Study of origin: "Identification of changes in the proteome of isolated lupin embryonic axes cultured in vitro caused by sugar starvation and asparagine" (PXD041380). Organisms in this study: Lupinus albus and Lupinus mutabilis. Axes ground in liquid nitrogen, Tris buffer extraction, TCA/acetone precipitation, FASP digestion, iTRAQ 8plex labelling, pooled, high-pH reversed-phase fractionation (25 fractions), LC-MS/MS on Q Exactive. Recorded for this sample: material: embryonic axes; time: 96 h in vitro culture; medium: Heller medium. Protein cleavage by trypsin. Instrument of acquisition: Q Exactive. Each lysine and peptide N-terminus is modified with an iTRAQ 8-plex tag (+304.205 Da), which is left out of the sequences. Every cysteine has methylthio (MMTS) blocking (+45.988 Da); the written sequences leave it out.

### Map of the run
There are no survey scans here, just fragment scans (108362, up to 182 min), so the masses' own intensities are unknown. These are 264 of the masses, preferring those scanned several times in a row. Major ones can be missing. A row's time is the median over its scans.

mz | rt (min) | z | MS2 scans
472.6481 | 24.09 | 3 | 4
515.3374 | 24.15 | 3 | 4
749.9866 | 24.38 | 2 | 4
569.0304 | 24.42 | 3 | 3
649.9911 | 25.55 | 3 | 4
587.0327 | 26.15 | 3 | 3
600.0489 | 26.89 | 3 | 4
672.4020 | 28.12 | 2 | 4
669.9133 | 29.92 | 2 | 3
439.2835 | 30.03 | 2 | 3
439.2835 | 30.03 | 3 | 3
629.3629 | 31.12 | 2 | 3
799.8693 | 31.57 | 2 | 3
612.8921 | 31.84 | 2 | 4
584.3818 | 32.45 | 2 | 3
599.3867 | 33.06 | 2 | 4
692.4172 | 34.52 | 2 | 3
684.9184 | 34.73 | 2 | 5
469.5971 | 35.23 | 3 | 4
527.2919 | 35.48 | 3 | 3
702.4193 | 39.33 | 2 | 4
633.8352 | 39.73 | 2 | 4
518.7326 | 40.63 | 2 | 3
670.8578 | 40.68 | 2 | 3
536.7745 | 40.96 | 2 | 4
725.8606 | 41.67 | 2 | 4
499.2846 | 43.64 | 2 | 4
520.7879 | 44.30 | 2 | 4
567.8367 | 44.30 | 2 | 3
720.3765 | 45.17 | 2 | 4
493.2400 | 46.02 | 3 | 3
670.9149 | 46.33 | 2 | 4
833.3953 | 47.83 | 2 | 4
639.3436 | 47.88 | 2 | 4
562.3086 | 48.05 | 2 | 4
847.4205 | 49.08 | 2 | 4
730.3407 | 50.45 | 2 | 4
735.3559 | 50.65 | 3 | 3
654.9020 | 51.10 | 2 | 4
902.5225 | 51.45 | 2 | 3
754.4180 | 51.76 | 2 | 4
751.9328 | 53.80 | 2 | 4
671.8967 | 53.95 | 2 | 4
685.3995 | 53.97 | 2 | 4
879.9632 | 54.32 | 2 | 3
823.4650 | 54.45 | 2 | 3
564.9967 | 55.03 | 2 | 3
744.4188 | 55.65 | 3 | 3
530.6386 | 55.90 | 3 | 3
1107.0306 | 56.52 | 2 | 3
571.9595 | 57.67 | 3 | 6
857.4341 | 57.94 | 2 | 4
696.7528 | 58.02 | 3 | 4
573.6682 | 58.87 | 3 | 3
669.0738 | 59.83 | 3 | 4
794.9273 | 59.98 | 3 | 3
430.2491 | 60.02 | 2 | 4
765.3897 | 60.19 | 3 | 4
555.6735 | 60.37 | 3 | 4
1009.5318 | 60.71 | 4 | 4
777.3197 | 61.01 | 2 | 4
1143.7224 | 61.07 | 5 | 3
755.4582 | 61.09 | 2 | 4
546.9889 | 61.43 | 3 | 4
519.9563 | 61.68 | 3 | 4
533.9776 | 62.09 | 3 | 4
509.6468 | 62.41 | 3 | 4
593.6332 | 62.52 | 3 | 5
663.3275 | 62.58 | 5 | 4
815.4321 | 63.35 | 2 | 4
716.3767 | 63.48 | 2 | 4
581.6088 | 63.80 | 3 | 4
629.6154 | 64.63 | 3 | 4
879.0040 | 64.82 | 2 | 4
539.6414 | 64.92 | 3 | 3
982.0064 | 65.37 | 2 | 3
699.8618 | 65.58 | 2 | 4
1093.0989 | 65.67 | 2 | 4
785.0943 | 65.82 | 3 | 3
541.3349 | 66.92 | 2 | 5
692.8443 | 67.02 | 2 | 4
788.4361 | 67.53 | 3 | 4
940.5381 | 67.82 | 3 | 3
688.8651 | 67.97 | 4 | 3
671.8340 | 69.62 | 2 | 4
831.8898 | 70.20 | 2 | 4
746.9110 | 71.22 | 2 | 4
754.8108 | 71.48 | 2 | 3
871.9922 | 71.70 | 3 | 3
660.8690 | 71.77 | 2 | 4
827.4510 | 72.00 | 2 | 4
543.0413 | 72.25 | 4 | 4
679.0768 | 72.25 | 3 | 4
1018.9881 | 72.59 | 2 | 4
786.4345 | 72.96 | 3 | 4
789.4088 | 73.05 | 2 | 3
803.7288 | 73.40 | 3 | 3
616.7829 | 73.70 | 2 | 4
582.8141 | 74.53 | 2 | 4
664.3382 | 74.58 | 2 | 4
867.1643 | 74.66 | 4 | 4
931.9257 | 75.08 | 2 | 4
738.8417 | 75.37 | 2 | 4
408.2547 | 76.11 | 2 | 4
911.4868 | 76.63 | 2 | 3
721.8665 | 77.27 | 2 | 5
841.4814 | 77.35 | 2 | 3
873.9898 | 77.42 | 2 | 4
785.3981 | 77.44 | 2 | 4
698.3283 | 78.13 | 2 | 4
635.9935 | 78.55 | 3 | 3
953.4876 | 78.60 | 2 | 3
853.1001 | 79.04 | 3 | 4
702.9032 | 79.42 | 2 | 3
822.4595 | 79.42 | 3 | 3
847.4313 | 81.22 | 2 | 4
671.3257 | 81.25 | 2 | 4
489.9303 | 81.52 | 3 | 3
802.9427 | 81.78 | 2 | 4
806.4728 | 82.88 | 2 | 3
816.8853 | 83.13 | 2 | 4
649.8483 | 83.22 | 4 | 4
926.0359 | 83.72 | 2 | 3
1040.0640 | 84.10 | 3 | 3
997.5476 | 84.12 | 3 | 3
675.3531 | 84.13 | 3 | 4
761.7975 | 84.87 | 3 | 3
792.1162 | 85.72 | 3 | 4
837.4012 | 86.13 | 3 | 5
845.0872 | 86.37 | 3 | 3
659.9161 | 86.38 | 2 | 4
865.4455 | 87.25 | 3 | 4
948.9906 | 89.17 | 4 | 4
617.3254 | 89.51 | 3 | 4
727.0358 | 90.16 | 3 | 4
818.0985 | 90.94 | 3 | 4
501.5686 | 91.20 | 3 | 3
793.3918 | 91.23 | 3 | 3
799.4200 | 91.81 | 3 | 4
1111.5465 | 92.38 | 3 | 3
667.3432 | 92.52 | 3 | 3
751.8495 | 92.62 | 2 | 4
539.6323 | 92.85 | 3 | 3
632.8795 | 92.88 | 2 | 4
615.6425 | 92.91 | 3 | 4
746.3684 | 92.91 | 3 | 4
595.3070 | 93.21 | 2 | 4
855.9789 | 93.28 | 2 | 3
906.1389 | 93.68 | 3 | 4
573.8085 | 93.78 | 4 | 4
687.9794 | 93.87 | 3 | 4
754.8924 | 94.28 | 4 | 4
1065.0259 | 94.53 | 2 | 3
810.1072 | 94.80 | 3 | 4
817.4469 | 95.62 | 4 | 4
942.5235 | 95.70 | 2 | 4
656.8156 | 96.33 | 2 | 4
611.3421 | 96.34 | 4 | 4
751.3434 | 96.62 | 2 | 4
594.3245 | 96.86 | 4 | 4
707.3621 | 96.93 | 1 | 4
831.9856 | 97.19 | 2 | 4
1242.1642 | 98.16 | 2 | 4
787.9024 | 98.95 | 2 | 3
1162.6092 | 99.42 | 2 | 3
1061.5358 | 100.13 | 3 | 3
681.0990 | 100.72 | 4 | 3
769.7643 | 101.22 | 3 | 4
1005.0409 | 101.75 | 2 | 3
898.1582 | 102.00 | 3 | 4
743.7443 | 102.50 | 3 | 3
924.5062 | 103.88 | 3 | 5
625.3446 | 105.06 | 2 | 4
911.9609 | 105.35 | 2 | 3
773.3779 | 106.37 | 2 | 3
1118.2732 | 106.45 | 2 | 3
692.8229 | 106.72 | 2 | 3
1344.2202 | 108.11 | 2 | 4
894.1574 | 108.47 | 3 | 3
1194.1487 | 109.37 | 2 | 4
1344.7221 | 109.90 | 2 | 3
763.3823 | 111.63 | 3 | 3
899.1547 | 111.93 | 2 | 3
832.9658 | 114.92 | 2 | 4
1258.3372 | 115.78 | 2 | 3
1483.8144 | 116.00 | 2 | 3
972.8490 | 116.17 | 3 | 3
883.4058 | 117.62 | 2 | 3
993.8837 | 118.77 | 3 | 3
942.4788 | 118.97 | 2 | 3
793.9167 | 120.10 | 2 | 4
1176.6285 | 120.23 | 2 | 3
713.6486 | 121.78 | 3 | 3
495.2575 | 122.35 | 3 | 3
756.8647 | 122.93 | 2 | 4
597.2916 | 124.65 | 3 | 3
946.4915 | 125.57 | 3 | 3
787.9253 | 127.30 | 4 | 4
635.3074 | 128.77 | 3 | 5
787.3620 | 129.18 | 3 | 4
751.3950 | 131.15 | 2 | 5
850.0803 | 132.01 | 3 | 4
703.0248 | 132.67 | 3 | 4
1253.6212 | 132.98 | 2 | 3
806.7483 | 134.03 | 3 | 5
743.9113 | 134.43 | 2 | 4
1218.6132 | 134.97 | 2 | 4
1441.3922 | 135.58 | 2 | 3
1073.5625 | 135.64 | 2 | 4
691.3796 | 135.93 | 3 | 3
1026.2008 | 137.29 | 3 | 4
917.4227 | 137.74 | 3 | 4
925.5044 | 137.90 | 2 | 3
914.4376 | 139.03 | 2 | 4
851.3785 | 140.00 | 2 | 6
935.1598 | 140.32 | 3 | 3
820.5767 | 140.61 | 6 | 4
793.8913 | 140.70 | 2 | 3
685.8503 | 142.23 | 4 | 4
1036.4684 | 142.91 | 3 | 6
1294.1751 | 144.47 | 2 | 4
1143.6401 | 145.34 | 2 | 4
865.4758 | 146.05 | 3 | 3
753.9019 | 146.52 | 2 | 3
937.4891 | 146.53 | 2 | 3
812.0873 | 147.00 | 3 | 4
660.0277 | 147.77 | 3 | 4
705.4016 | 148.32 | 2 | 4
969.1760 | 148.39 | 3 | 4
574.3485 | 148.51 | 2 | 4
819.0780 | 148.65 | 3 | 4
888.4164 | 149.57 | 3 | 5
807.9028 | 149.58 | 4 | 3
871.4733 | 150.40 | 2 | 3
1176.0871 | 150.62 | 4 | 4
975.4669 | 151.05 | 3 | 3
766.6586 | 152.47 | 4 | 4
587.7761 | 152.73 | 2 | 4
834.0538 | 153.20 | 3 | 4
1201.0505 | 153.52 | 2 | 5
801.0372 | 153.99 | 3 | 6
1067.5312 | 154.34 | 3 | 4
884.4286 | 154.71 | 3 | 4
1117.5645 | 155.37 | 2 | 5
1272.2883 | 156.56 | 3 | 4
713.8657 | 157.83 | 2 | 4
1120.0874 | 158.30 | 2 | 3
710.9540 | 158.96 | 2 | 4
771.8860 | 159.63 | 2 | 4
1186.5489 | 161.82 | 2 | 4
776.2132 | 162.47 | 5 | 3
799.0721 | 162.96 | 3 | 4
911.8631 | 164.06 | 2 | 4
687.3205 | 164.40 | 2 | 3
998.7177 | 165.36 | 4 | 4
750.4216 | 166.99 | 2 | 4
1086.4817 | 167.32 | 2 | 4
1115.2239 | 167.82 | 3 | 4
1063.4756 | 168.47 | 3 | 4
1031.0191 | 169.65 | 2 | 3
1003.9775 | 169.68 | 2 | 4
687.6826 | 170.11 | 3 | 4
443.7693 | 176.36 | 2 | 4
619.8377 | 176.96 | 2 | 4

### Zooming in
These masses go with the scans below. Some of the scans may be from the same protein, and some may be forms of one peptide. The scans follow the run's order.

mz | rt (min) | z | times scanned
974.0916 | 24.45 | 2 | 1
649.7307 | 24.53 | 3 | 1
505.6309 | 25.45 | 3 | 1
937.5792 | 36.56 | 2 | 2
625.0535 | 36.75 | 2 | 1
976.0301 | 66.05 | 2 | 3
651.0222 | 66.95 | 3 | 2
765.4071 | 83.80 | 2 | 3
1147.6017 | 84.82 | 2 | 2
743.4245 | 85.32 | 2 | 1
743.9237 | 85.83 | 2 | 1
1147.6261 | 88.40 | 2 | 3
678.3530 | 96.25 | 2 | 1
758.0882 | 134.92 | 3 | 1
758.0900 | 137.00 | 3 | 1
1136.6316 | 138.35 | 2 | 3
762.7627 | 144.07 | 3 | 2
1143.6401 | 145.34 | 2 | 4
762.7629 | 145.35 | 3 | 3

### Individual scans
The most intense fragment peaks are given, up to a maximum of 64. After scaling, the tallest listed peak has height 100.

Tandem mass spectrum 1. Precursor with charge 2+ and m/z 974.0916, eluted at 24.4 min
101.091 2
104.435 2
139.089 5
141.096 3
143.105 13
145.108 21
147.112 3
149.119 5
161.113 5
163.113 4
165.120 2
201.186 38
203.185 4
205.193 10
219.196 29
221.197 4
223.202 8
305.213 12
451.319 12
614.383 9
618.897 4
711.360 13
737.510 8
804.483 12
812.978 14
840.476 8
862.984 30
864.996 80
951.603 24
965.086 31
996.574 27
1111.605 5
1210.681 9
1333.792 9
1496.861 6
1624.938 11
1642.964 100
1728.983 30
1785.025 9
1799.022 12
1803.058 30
Top candidate: KVDRPEYK
Reliability: confident
Not ruled out: none close
From: Lactoylglutathione lyase (Lalb_Chr20g0118731, A0A6A4NH67, Lupinus albus)
What each peak is:
- precursor-H2O^2, 965.086
- y5, 996.574
- b3, 951.603
- y1, 451.319
- tag ion, 305.213
- b6, 1333.792
- y7, 1210.681
- y2, 614.383
- b1, 737.510
- y4, 840.476
- b7, 1496.861
- y6, 1111.605

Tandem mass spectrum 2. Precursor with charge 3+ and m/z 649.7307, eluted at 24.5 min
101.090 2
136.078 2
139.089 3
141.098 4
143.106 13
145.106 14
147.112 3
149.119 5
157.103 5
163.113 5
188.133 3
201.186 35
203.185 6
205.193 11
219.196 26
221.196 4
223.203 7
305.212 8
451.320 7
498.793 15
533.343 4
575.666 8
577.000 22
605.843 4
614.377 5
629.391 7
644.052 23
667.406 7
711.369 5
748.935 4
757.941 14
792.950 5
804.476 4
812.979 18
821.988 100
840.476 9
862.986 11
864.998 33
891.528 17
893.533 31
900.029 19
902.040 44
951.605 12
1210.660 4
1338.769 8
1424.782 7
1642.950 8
Same neutral mass as scan 1, in a different charge state and at about the same time. Shared peaks include that scan's b3, y1, y2, y4 and y7.
Top candidate: KVDRPEYK
Reliability: fairly confident
Not ruled out: none close
From: Lactoylglutathione lyase (Lalb_Chr20g0118731, A0A6A4NH67, Lupinus albus)
What each peak is:
- precursor-NH3^3, 644.052
- y5^2, 498.793
- b3, 951.605
- y4, 840.476
- tag ion, 305.212
- b6^2, 667.406
- y1, 451.320
- y2, 614.377
- b7^2, 748.935
- y7, 1210.660
- y7^2, 605.843
- imm Y, 136.078

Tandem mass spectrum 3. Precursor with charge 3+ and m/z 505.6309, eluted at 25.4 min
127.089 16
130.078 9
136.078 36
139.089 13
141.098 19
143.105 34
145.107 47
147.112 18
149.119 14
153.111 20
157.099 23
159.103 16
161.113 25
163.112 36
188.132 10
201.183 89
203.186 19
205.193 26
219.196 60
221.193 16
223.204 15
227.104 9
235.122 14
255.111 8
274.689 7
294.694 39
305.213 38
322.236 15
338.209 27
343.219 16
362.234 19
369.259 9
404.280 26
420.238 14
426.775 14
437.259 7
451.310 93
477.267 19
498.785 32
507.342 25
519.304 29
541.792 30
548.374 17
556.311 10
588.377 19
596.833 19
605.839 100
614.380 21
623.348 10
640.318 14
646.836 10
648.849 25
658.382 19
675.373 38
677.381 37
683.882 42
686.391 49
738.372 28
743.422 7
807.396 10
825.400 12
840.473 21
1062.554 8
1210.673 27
Compared with scan 1, the neutral mass is about 432.30 Da lighter. The peaks in common include scan 1's y1, y2 and y4. Shifted by that mass: scan 1's b3 to 519.304 (b2 here).
Top candidate: VDRPEYK
Reliability: confident
Not ruled out: none close
From: Lactoylglutathione lyase (Lalb_Chr20g0118731, A0A6A4NH67, Lupinus albus)
What each peak is:
- y1, 451.310
- tag ion, 305.213
- imm Y, 136.078
- y5^2, 498.785
- b2, 519.304
- b3^2, 338.209
- b1, 404.280
- y2, 614.380
- y4, 840.473
- b3-NH3, 658.382
- y6^2, 556.311
- y3, 743.422

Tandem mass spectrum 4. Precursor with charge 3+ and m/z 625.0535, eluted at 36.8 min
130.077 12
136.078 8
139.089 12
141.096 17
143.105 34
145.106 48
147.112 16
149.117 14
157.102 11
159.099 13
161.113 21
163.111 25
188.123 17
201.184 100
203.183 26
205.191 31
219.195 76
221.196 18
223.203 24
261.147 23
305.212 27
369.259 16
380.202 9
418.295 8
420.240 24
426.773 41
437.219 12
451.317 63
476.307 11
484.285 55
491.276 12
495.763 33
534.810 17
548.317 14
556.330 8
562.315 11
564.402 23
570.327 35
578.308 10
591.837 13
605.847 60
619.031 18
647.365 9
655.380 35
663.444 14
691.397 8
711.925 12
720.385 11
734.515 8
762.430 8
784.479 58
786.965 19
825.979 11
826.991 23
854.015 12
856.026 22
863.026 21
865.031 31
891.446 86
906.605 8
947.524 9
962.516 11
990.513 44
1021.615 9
Top candidate: KDDTAAVLK
Reliability: confident
Not ruled out: none close
From: adenylate kinase (Lalb_Chr08g0237051, A0A6A4Q358, Lupinus albus)
What each peak is:
- y1, 451.317
- b6^2, 605.847
- b3^2, 484.285
- b2^2, 426.773
- b5^2, 570.327
- b7^2, 655.380
- tag ion, 305.212
- y2, 564.402
- b4^2, 534.810
- b1^2, 369.259
- b8^2, 711.925
- y7, 1021.615
- y4, 734.515

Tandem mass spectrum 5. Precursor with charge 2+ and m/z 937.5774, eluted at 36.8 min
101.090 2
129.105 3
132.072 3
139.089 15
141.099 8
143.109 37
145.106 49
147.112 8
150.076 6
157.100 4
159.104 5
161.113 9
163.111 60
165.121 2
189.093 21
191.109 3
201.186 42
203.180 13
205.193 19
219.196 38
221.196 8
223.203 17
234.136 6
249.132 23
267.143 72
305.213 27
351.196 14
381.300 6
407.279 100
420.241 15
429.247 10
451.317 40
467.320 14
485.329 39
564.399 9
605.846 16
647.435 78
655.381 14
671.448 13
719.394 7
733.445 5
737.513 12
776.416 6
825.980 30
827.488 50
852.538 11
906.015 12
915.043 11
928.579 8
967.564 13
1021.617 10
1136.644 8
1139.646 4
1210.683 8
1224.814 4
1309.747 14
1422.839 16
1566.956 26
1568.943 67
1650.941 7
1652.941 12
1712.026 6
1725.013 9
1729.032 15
Top candidate: KDDTAAVLK as its M+1 isotope
Reliability: fairly confident
Not ruled out: none close
From: adenylate kinase (Lalb_Chr08g0237051, A0A6A4Q358, Lupinus albus)
What each peak is:
- y1, 451.317
- tag ion, 305.213
- b6^2, 605.846
- b8, 1422.839
- b7, 1309.747
- b7^2, 655.381
- b3, 967.564
- b1, 737.513
- b2, 852.538
- y7, 1021.617
- y2, 564.399
- b6, 1210.683
- y8, 1136.644
- b5, 1139.646

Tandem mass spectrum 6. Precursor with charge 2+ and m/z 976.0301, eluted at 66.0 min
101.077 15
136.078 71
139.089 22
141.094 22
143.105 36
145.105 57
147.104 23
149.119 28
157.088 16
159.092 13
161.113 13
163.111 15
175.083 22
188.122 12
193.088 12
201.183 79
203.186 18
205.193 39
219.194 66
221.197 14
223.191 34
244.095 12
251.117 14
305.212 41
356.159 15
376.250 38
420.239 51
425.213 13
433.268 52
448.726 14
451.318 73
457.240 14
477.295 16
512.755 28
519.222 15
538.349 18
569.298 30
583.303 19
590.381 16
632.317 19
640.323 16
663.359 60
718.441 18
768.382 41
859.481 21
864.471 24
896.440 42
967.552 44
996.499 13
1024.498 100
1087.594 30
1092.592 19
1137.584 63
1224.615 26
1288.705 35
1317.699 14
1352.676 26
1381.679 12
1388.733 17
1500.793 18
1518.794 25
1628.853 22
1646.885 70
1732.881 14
Top candidate: QTEPVIDYYSK
Reliability: confident
Not ruled out: none close
From: adenylate kinase (Lalb_Chr08g0237051, A0A6A4Q358, Lupinus albus)
What each peak is:
- y1, 451.318
- b3, 663.359
- b1, 433.268
- tag ion, 305.212
- y8, 1288.705
- b7, 1087.594
- y10, 1518.794
- y4, 864.471
- b5, 859.481
- y6, 1092.592
- y10-H2O, 1500.793
- y2, 538.349

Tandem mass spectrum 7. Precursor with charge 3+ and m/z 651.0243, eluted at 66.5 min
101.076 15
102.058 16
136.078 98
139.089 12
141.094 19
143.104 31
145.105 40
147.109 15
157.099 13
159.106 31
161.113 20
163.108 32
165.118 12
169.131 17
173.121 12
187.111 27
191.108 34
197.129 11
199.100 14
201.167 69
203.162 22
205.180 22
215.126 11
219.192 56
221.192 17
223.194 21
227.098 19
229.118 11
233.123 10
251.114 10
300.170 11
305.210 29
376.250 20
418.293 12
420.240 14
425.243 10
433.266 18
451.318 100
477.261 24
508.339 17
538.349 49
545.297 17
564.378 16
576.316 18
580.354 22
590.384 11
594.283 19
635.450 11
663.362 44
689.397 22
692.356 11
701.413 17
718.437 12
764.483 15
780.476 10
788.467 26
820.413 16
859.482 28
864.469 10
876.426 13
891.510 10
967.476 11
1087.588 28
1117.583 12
Same neutral mass as scan 6, in a different charge state and at about the same time. Shared peaks include scan 6's b1, b3, b5, b7, y1, y2 and y4.
Top candidate: QTEPVIDYYSK
Reliability: confident
Not ruled out: none close
From: adenylate kinase (Lalb_Chr08g0237051, A0A6A4Q358, Lupinus albus)
What each peak is:
- y1, 451.318
- imm Y, 136.078
- y2, 538.349
- b3, 663.362
- tag ion, 305.210
- b5, 859.482
- b7, 1087.588
- b1, 433.266
- y3, 701.413
- y4, 864.469

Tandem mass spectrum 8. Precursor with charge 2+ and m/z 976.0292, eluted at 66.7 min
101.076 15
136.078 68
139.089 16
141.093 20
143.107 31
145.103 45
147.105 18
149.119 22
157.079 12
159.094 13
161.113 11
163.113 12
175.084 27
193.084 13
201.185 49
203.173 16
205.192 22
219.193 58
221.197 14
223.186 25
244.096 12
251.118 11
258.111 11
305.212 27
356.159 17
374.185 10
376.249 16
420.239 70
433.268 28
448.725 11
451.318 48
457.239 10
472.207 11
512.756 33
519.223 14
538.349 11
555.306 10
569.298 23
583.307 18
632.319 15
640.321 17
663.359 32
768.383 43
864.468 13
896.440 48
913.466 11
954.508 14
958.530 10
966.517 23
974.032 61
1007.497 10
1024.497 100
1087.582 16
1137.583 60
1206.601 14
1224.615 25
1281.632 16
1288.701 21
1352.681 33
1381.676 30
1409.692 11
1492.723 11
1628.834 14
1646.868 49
The same precursor as scan 6. Shared peaks include that scan's b1, b3, b7, y1, y2, y4 and y8.
Top candidate: QTEPVIDYYSK
Reliability: fairly confident
Not ruled out: none close
From: adenylate kinase (Lalb_Chr08g0237051, A0A6A4Q358, Lupinus albus)
What each peak is:
- imm Y, 136.078
- y1, 451.318
- b3, 663.359
- b1, 433.268
- tag ion, 305.212
- y8, 1288.701
- b7, 1087.582
- y4, 864.468
- y2, 538.349

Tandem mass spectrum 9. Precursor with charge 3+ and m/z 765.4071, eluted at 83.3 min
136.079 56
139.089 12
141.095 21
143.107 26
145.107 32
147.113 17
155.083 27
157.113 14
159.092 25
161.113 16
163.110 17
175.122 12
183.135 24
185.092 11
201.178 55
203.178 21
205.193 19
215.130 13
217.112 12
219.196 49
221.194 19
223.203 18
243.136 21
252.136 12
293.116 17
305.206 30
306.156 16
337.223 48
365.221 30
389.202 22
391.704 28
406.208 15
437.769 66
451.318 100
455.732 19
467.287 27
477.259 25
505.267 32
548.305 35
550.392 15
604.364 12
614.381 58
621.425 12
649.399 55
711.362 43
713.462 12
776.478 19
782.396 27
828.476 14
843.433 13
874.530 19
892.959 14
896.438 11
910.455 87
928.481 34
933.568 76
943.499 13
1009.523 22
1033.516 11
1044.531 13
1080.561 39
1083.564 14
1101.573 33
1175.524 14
Top candidate: GN[+0.9840]AYAQVAIGTDDVYK
Reliability: confident
Not ruled out: none close
From: Lactoylglutathione lyase (Lalb_Chr20g0118731, A0A6A4NH67, Lupinus albus)
What each peak is:
- y1, 451.318
- b6, 910.455
- y2, 614.381
- imm Y, 136.079
- b4, 711.362
- b8, 1080.561
- b3, 548.305
- y7, 1101.573
- b5, 782.396
- b2, 477.259
- b7, 1009.523
- y4, 828.476
- y7-H2O, 1083.564
- y5, 943.499

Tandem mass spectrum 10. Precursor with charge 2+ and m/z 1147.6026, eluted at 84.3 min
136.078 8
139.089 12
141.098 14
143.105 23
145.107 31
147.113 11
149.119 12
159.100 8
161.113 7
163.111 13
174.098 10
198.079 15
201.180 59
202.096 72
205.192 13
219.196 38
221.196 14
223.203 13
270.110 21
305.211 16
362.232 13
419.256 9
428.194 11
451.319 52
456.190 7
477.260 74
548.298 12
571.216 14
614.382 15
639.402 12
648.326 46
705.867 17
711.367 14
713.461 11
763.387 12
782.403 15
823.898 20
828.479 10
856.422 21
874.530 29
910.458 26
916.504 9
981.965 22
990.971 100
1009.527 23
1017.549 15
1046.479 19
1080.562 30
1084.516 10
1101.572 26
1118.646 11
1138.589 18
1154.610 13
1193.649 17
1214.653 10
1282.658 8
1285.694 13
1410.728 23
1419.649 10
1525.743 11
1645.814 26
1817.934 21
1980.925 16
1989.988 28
The same neutral mass as scan 9, in a different charge state. The peaks in common include that scan's b5, b6, b7, b8, y1, y2, y4 and y7.
Top candidate: GN[+0.9840]AYAQVAIGTDDVYK
Reliability: confident
Not ruled out: none close
From: Lactoylglutathione lyase (Lalb_Chr20g0118731, A0A6A4NH67, Lupinus albus)
What each peak is:
- b2, 477.260
- y1, 451.319
- b8, 1080.562
- b6, 910.458
- y7, 1101.572
- b7, 1009.527
- b9, 1193.649
- tag ion, 305.211
- b5, 782.403
- y2, 614.382
- b4, 711.367
- b1, 362.232
- y9, 1285.694
- b3, 548.298
- y4, 828.479
- y8, 1214.653
- imm Y, 136.078

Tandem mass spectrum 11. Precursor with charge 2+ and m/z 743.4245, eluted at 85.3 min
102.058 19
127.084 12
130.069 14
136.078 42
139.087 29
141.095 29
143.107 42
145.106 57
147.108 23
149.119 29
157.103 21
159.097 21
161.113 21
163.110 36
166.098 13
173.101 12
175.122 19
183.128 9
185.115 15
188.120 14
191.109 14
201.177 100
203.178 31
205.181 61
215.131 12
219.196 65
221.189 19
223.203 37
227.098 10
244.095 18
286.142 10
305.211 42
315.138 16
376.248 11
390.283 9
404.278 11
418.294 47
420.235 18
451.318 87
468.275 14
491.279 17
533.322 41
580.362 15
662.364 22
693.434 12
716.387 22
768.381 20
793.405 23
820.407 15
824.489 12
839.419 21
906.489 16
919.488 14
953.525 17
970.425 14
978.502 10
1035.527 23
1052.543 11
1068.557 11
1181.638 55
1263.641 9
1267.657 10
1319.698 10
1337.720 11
Top candidate: LDEMLEK
Reliability: fairly confident
Not ruled out: none close
From: adenylate kinase (Lalb_Chr08g0237051, A0A6A4Q358, Lupinus albus)
What each peak is:
- y1, 451.318
- b1, 418.294
- tag ion, 305.211
- b2, 533.322
- b6, 1035.527
- b4, 793.405
- b3, 662.364
- y5, 953.525
- b5, 906.489
- y2, 580.362
- y4, 824.489
- y3, 693.434
- y6, 1068.557

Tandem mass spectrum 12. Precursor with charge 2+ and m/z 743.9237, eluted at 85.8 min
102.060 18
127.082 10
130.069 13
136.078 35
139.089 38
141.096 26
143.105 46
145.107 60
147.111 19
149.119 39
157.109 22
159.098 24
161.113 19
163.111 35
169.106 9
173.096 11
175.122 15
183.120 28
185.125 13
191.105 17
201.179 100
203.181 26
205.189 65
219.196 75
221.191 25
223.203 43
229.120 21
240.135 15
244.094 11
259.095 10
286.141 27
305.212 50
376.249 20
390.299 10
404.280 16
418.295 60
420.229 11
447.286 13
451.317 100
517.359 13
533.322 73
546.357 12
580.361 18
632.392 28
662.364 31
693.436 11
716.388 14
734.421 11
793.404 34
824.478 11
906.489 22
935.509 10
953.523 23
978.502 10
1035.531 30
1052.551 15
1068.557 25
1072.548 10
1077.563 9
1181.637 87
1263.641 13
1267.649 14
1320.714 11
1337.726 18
Top candidate: LDEMLEK as its M+1 isotope
Reliability: fairly confident
Not ruled out: none close
From: adenylate kinase (Lalb_Chr08g0237051, A0A6A4Q358, Lupinus albus)
What each peak is:
- y1, 451.317
- b2, 533.322
- b1, 418.295
- tag ion, 305.212
- b4, 793.404
- b3, 662.364
- b6, 1035.531
- y6, 1068.557
- y5, 953.523
- b5, 906.489
- y2, 580.361
- y4, 824.478
- precursor-H2O^2, 734.421
- y3, 693.436
- y5-H2O, 935.509
- a1, 390.299

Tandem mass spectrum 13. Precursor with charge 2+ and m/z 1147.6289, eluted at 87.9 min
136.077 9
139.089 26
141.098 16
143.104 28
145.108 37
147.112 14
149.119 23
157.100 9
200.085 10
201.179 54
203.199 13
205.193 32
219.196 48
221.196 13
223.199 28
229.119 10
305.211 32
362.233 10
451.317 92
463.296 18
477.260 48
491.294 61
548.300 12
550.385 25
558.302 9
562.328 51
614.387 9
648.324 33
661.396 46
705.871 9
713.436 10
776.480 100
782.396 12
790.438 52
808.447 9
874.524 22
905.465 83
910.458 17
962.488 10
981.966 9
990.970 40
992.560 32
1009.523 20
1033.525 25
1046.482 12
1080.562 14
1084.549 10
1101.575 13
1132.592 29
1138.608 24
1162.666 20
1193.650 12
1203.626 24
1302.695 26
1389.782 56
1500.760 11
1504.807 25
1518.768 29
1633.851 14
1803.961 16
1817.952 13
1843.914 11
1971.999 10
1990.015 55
Top candidate: GN[+0.9840]AYAQVAIGTDDVYK
Reliability: doubtful
Not ruled out: none close
From: Lactoylglutathione lyase (Lalb_Chr20g0118731, A0A6A4NH67, Lupinus albus), if the peptide is right
What each peak is:
- y1, 451.317
- b2, 477.260
- tag ion, 305.211
- precursor-H2O^2, 1138.608
- b7, 1009.523
- b6, 910.458
- b8, 1080.562
- y7, 1101.575
- y14, 1817.952
- b5, 782.396
- b9, 1193.650
- b3, 548.300
- b15, 1843.914
- b1, 362.233
- y7-NH3, 1084.549
- y2, 614.387
- imm Y, 136.077

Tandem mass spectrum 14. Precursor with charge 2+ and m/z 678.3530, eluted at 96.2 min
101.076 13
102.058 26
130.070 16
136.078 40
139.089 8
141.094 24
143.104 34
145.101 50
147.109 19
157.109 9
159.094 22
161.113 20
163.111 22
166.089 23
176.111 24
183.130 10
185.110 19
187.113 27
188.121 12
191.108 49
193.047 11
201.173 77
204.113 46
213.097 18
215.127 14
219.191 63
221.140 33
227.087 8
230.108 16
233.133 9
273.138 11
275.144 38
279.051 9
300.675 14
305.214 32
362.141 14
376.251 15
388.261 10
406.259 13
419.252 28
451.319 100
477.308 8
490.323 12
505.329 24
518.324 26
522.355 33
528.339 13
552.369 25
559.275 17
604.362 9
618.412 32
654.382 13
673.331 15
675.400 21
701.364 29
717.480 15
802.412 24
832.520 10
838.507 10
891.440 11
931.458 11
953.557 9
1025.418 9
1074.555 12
Top candidate: TVLVDNEDF
Reliability: leaning
Not ruled out: none close
From: Lactoylglutathione lyase (Lalb_Chr20g0118731, A0A6A4NH67, Lupinus albus), if the peptide is right
What each peak is:
- tag ion, 305.214
- b3, 618.412
- b2, 505.329
- y1, 166.089
- b4, 717.480
- b1, 406.259

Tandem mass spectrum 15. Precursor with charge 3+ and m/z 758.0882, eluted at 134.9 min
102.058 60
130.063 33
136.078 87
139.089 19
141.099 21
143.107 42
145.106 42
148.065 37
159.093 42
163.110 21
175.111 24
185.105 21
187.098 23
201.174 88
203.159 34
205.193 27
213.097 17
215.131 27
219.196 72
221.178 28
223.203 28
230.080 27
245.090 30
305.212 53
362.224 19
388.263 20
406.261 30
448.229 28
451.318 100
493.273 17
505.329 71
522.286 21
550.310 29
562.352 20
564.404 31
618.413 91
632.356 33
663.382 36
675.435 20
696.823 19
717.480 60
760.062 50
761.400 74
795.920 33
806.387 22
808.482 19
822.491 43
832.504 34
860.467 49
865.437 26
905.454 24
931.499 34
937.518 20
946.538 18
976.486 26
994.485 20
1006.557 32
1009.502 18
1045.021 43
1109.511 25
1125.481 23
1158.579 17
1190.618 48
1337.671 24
Top candidate: TVLVDNEDFLKELE
Reliability: confident
Not ruled out: none close
From: Lactoylglutathione lyase (Lalb_Chr20g0118731, A0A6A4NH67, Lupinus albus)
What each peak is:
- b3, 618.413
- b2, 505.329
- b4, 717.480
- tag ion, 305.212
- b8, 1190.618
- y4, 822.491
- b5, 832.504
- b12^2, 1006.557
- b1, 406.261
- b9, 1337.671
- b6, 946.538

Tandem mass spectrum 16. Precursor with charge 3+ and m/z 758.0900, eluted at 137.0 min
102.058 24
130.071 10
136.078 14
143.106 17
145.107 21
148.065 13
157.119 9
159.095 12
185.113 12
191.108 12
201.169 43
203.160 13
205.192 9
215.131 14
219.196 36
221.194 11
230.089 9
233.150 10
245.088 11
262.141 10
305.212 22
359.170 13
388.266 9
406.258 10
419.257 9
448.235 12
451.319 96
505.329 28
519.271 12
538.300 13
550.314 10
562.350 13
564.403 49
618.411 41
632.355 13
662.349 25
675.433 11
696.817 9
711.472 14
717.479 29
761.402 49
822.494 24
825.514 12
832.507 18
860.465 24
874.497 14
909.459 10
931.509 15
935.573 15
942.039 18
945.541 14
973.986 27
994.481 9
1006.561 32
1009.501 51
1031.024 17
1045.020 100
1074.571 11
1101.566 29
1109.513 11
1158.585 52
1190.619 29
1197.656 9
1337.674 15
The same precursor as scan 15, but 2 min later. Recurring here: scan 15's b2, b3, b4, b5, b8, b9, b12^2 and y4.
Top candidate: TVLVDNEDFLKELE
Reliability: confident
Not ruled out: none close
From: Lactoylglutathione lyase (Lalb_Chr20g0118731, A0A6A4NH67, Lupinus albus)
What each peak is:
- b3, 618.411
- b12^2, 1006.561
- b4, 717.479
- b8, 1190.619
- b2, 505.329
- y4, 822.494
- tag ion, 305.212
- b11^2, 942.039
- b5, 832.507
- y5, 935.573
- b9, 1337.674
- b1, 406.258
- y7, 1197.656

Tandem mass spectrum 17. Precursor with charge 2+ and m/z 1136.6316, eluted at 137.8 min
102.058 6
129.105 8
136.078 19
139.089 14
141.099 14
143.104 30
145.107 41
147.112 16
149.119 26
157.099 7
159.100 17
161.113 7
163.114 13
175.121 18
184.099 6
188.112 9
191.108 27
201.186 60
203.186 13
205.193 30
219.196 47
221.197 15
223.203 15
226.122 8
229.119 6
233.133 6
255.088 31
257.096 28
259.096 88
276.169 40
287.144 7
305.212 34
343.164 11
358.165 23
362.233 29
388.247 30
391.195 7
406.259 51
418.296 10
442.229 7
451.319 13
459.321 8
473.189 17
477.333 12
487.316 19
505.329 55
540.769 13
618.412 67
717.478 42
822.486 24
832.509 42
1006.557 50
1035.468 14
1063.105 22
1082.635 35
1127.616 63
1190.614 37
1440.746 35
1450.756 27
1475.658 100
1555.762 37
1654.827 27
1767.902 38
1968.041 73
The same neutral mass as scan 16, in a different charge state. The peaks in common include scan 16's b1, b2, b3, b4, b5, b8, b12^2 and y4.
Top candidate: TVLVDNEDFLKELE
Reliability: confident
Not ruled out: none close
From: Lactoylglutathione lyase (Lalb_Chr20g0118731, A0A6A4NH67, Lupinus albus)
What each peak is:
- b3, 618.412
- precursor-H2O^2, 1127.616
- b2, 505.329
- b1, 406.259
- b12^2, 1006.557
- b5, 832.509
- b4, 717.478
- y12, 1767.902
- b8, 1190.614
- y10, 1555.762
- y6, 1082.635
- y9, 1440.746
- tag ion, 305.212
- y11, 1654.827
- b10, 1450.756
- y4, 822.486
- b13^2, 1063.105
- b2-H2O, 487.316
- a2, 477.333
- LVDN internal, 442.229

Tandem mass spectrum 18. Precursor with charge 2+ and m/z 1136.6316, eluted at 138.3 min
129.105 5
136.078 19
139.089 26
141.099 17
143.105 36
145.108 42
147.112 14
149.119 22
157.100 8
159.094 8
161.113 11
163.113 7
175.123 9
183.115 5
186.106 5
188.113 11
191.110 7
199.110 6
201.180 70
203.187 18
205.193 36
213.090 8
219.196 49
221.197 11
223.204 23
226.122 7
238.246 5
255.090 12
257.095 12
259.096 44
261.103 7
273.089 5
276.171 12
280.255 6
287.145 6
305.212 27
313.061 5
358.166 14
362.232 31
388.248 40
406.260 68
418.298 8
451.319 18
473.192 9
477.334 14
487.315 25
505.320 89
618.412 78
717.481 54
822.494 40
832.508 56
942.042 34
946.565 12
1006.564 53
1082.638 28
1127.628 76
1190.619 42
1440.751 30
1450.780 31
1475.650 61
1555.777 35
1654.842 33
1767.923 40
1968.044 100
Same precursor as scan 17. Recurring here: that scan's b10, b12^2, y4, y6, y9, y10, y11 and y12.
Top candidate: TVLVDNEDFLKELE
Reliability: confident
Not ruled out: none close
From: Lactoylglutathione lyase (Lalb_Chr20g0118731, A0A6A4NH67, Lupinus albus)
What each peak is:
- b3, 618.412
- precursor-H2O^2, 1127.628
- b1, 406.260
- b5, 832.508
- b4, 717.481
- b12^2, 1006.564
- b8, 1190.619
- y12, 1767.923
- y4, 822.494
- y10, 1555.777
- b11^2, 942.042
- y11, 1654.842
- b10, 1450.780
- y9, 1440.751
- y6, 1082.638
- tag ion, 305.212
- b2-H2O, 487.315
- a2, 477.334

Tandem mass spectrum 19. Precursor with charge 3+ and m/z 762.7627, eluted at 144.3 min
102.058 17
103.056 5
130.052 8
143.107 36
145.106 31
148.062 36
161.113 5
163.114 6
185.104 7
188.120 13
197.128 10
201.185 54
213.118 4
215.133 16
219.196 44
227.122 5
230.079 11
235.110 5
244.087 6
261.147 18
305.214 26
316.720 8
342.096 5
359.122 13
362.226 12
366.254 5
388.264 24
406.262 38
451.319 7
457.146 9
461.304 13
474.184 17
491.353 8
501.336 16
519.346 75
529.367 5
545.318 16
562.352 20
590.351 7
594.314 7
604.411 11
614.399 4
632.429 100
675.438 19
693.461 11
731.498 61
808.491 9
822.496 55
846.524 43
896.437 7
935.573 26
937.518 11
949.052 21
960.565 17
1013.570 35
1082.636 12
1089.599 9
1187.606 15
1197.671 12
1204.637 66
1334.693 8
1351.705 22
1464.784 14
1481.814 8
Top candidate: no confident match

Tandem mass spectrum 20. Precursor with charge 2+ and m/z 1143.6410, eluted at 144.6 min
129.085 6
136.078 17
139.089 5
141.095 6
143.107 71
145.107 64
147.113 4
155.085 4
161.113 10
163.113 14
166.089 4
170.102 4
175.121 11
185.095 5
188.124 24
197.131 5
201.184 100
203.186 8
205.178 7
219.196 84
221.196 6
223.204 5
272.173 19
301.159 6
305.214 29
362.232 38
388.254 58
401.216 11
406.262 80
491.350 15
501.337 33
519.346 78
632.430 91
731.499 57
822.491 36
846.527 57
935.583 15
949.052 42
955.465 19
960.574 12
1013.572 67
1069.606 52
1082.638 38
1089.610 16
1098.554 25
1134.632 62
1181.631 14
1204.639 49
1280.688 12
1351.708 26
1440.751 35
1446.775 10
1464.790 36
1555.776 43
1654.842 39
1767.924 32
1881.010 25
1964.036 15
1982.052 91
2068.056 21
Top candidate: no peptide assigned

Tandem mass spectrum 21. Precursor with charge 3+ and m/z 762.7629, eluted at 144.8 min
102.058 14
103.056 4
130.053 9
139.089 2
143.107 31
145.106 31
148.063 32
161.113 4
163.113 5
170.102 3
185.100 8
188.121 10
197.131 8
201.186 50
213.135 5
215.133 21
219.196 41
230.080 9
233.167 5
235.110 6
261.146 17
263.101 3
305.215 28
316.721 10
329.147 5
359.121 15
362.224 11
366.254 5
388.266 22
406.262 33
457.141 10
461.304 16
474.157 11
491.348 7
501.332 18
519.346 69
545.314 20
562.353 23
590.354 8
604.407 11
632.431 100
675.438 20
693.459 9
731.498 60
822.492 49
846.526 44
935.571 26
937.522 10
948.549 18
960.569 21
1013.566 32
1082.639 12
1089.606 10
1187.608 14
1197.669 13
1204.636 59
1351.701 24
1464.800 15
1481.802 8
Top candidate: not identified

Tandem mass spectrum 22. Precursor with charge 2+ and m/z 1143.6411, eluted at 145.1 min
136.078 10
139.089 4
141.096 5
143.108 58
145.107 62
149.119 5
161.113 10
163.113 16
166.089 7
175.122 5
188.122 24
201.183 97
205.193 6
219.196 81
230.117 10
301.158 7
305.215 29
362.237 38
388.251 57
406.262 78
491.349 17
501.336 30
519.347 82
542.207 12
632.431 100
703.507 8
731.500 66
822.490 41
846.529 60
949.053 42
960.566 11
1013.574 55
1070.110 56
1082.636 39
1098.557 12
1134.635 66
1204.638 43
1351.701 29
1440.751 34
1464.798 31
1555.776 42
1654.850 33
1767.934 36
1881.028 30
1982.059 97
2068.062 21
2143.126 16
Top candidate: not identified

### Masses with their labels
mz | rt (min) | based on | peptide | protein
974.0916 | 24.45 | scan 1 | KVDRPEYK | Lactoylglutathione lyase (A0A6A4NH67)
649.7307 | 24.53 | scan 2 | KVDRPEYK | Lactoylglutathione lyase (A0A6A4NH67)
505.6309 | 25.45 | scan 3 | VDRPEYK | Lactoylglutathione lyase (A0A6A4NH67)
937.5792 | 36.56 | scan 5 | KDDTAAVLK as its M+1 isotope | adenylate kinase (A0A6A4Q358)
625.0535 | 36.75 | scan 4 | KDDTAAVLK | adenylate kinase (A0A6A4Q358)
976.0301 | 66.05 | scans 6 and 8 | QTEPVIDYYSK | adenylate kinase (A0A6A4Q358)
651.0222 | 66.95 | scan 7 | QTEPVIDYYSK | adenylate kinase (A0A6A4Q358)
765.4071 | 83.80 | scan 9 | GN[+0.9840]AYAQVAIGTDDVYK | Lactoylglutathione lyase (A0A6A4NH67)
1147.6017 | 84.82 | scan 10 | GN[+0.9840]AYAQVAIGTDDVYK | Lactoylglutathione lyase (A0A6A4NH67)
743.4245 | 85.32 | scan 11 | LDEMLEK | adenylate kinase (A0A6A4Q358)
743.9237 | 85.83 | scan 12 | LDEMLEK as its M+1 isotope | adenylate kinase (A0A6A4Q358)
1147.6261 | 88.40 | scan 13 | GN[+0.9840]AYAQVAIGTDDVYK (only a guess) | Lactoylglutathione lyase (A0A6A4NH67), if the peptide is right
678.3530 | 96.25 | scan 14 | TVLVDNEDF (uncertain) | Lactoylglutathione lyase (A0A6A4NH67), if the peptide is right
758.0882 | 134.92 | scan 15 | TVLVDNEDFLKELE | Lactoylglutathione lyase (A0A6A4NH67)
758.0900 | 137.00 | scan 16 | TVLVDNEDFLKELE | Lactoylglutathione lyase (A0A6A4NH67)
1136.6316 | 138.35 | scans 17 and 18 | TVLVDNEDFLKELE | Lactoylglutathione lyase (A0A6A4NH67)
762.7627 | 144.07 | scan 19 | unknown | -
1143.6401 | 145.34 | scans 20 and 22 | unknown | -
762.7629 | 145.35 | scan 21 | unknown | -

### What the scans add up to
- Scans 1, 2, 3, 9, 10, 15, 16, 17 and 18: 4 peptides of Lactoylglutathione lyase (Lalb_Chr20g0118731, A0A6A4NH67, Lupinus albus). These scans cover residues 180-187, 218-233 and 274-287 of its 287 residues. Scans 13 and 14 may belong here too.
- Scans 4, 5, 6, 7, 8, 11 and 12: 3 peptides of adenylate kinase (Lalb_Chr08g0237051, A0A6A4Q358, Lupinus albus). These scans cover residues 125-131, 190-198 and 207-217 of its 243 residues.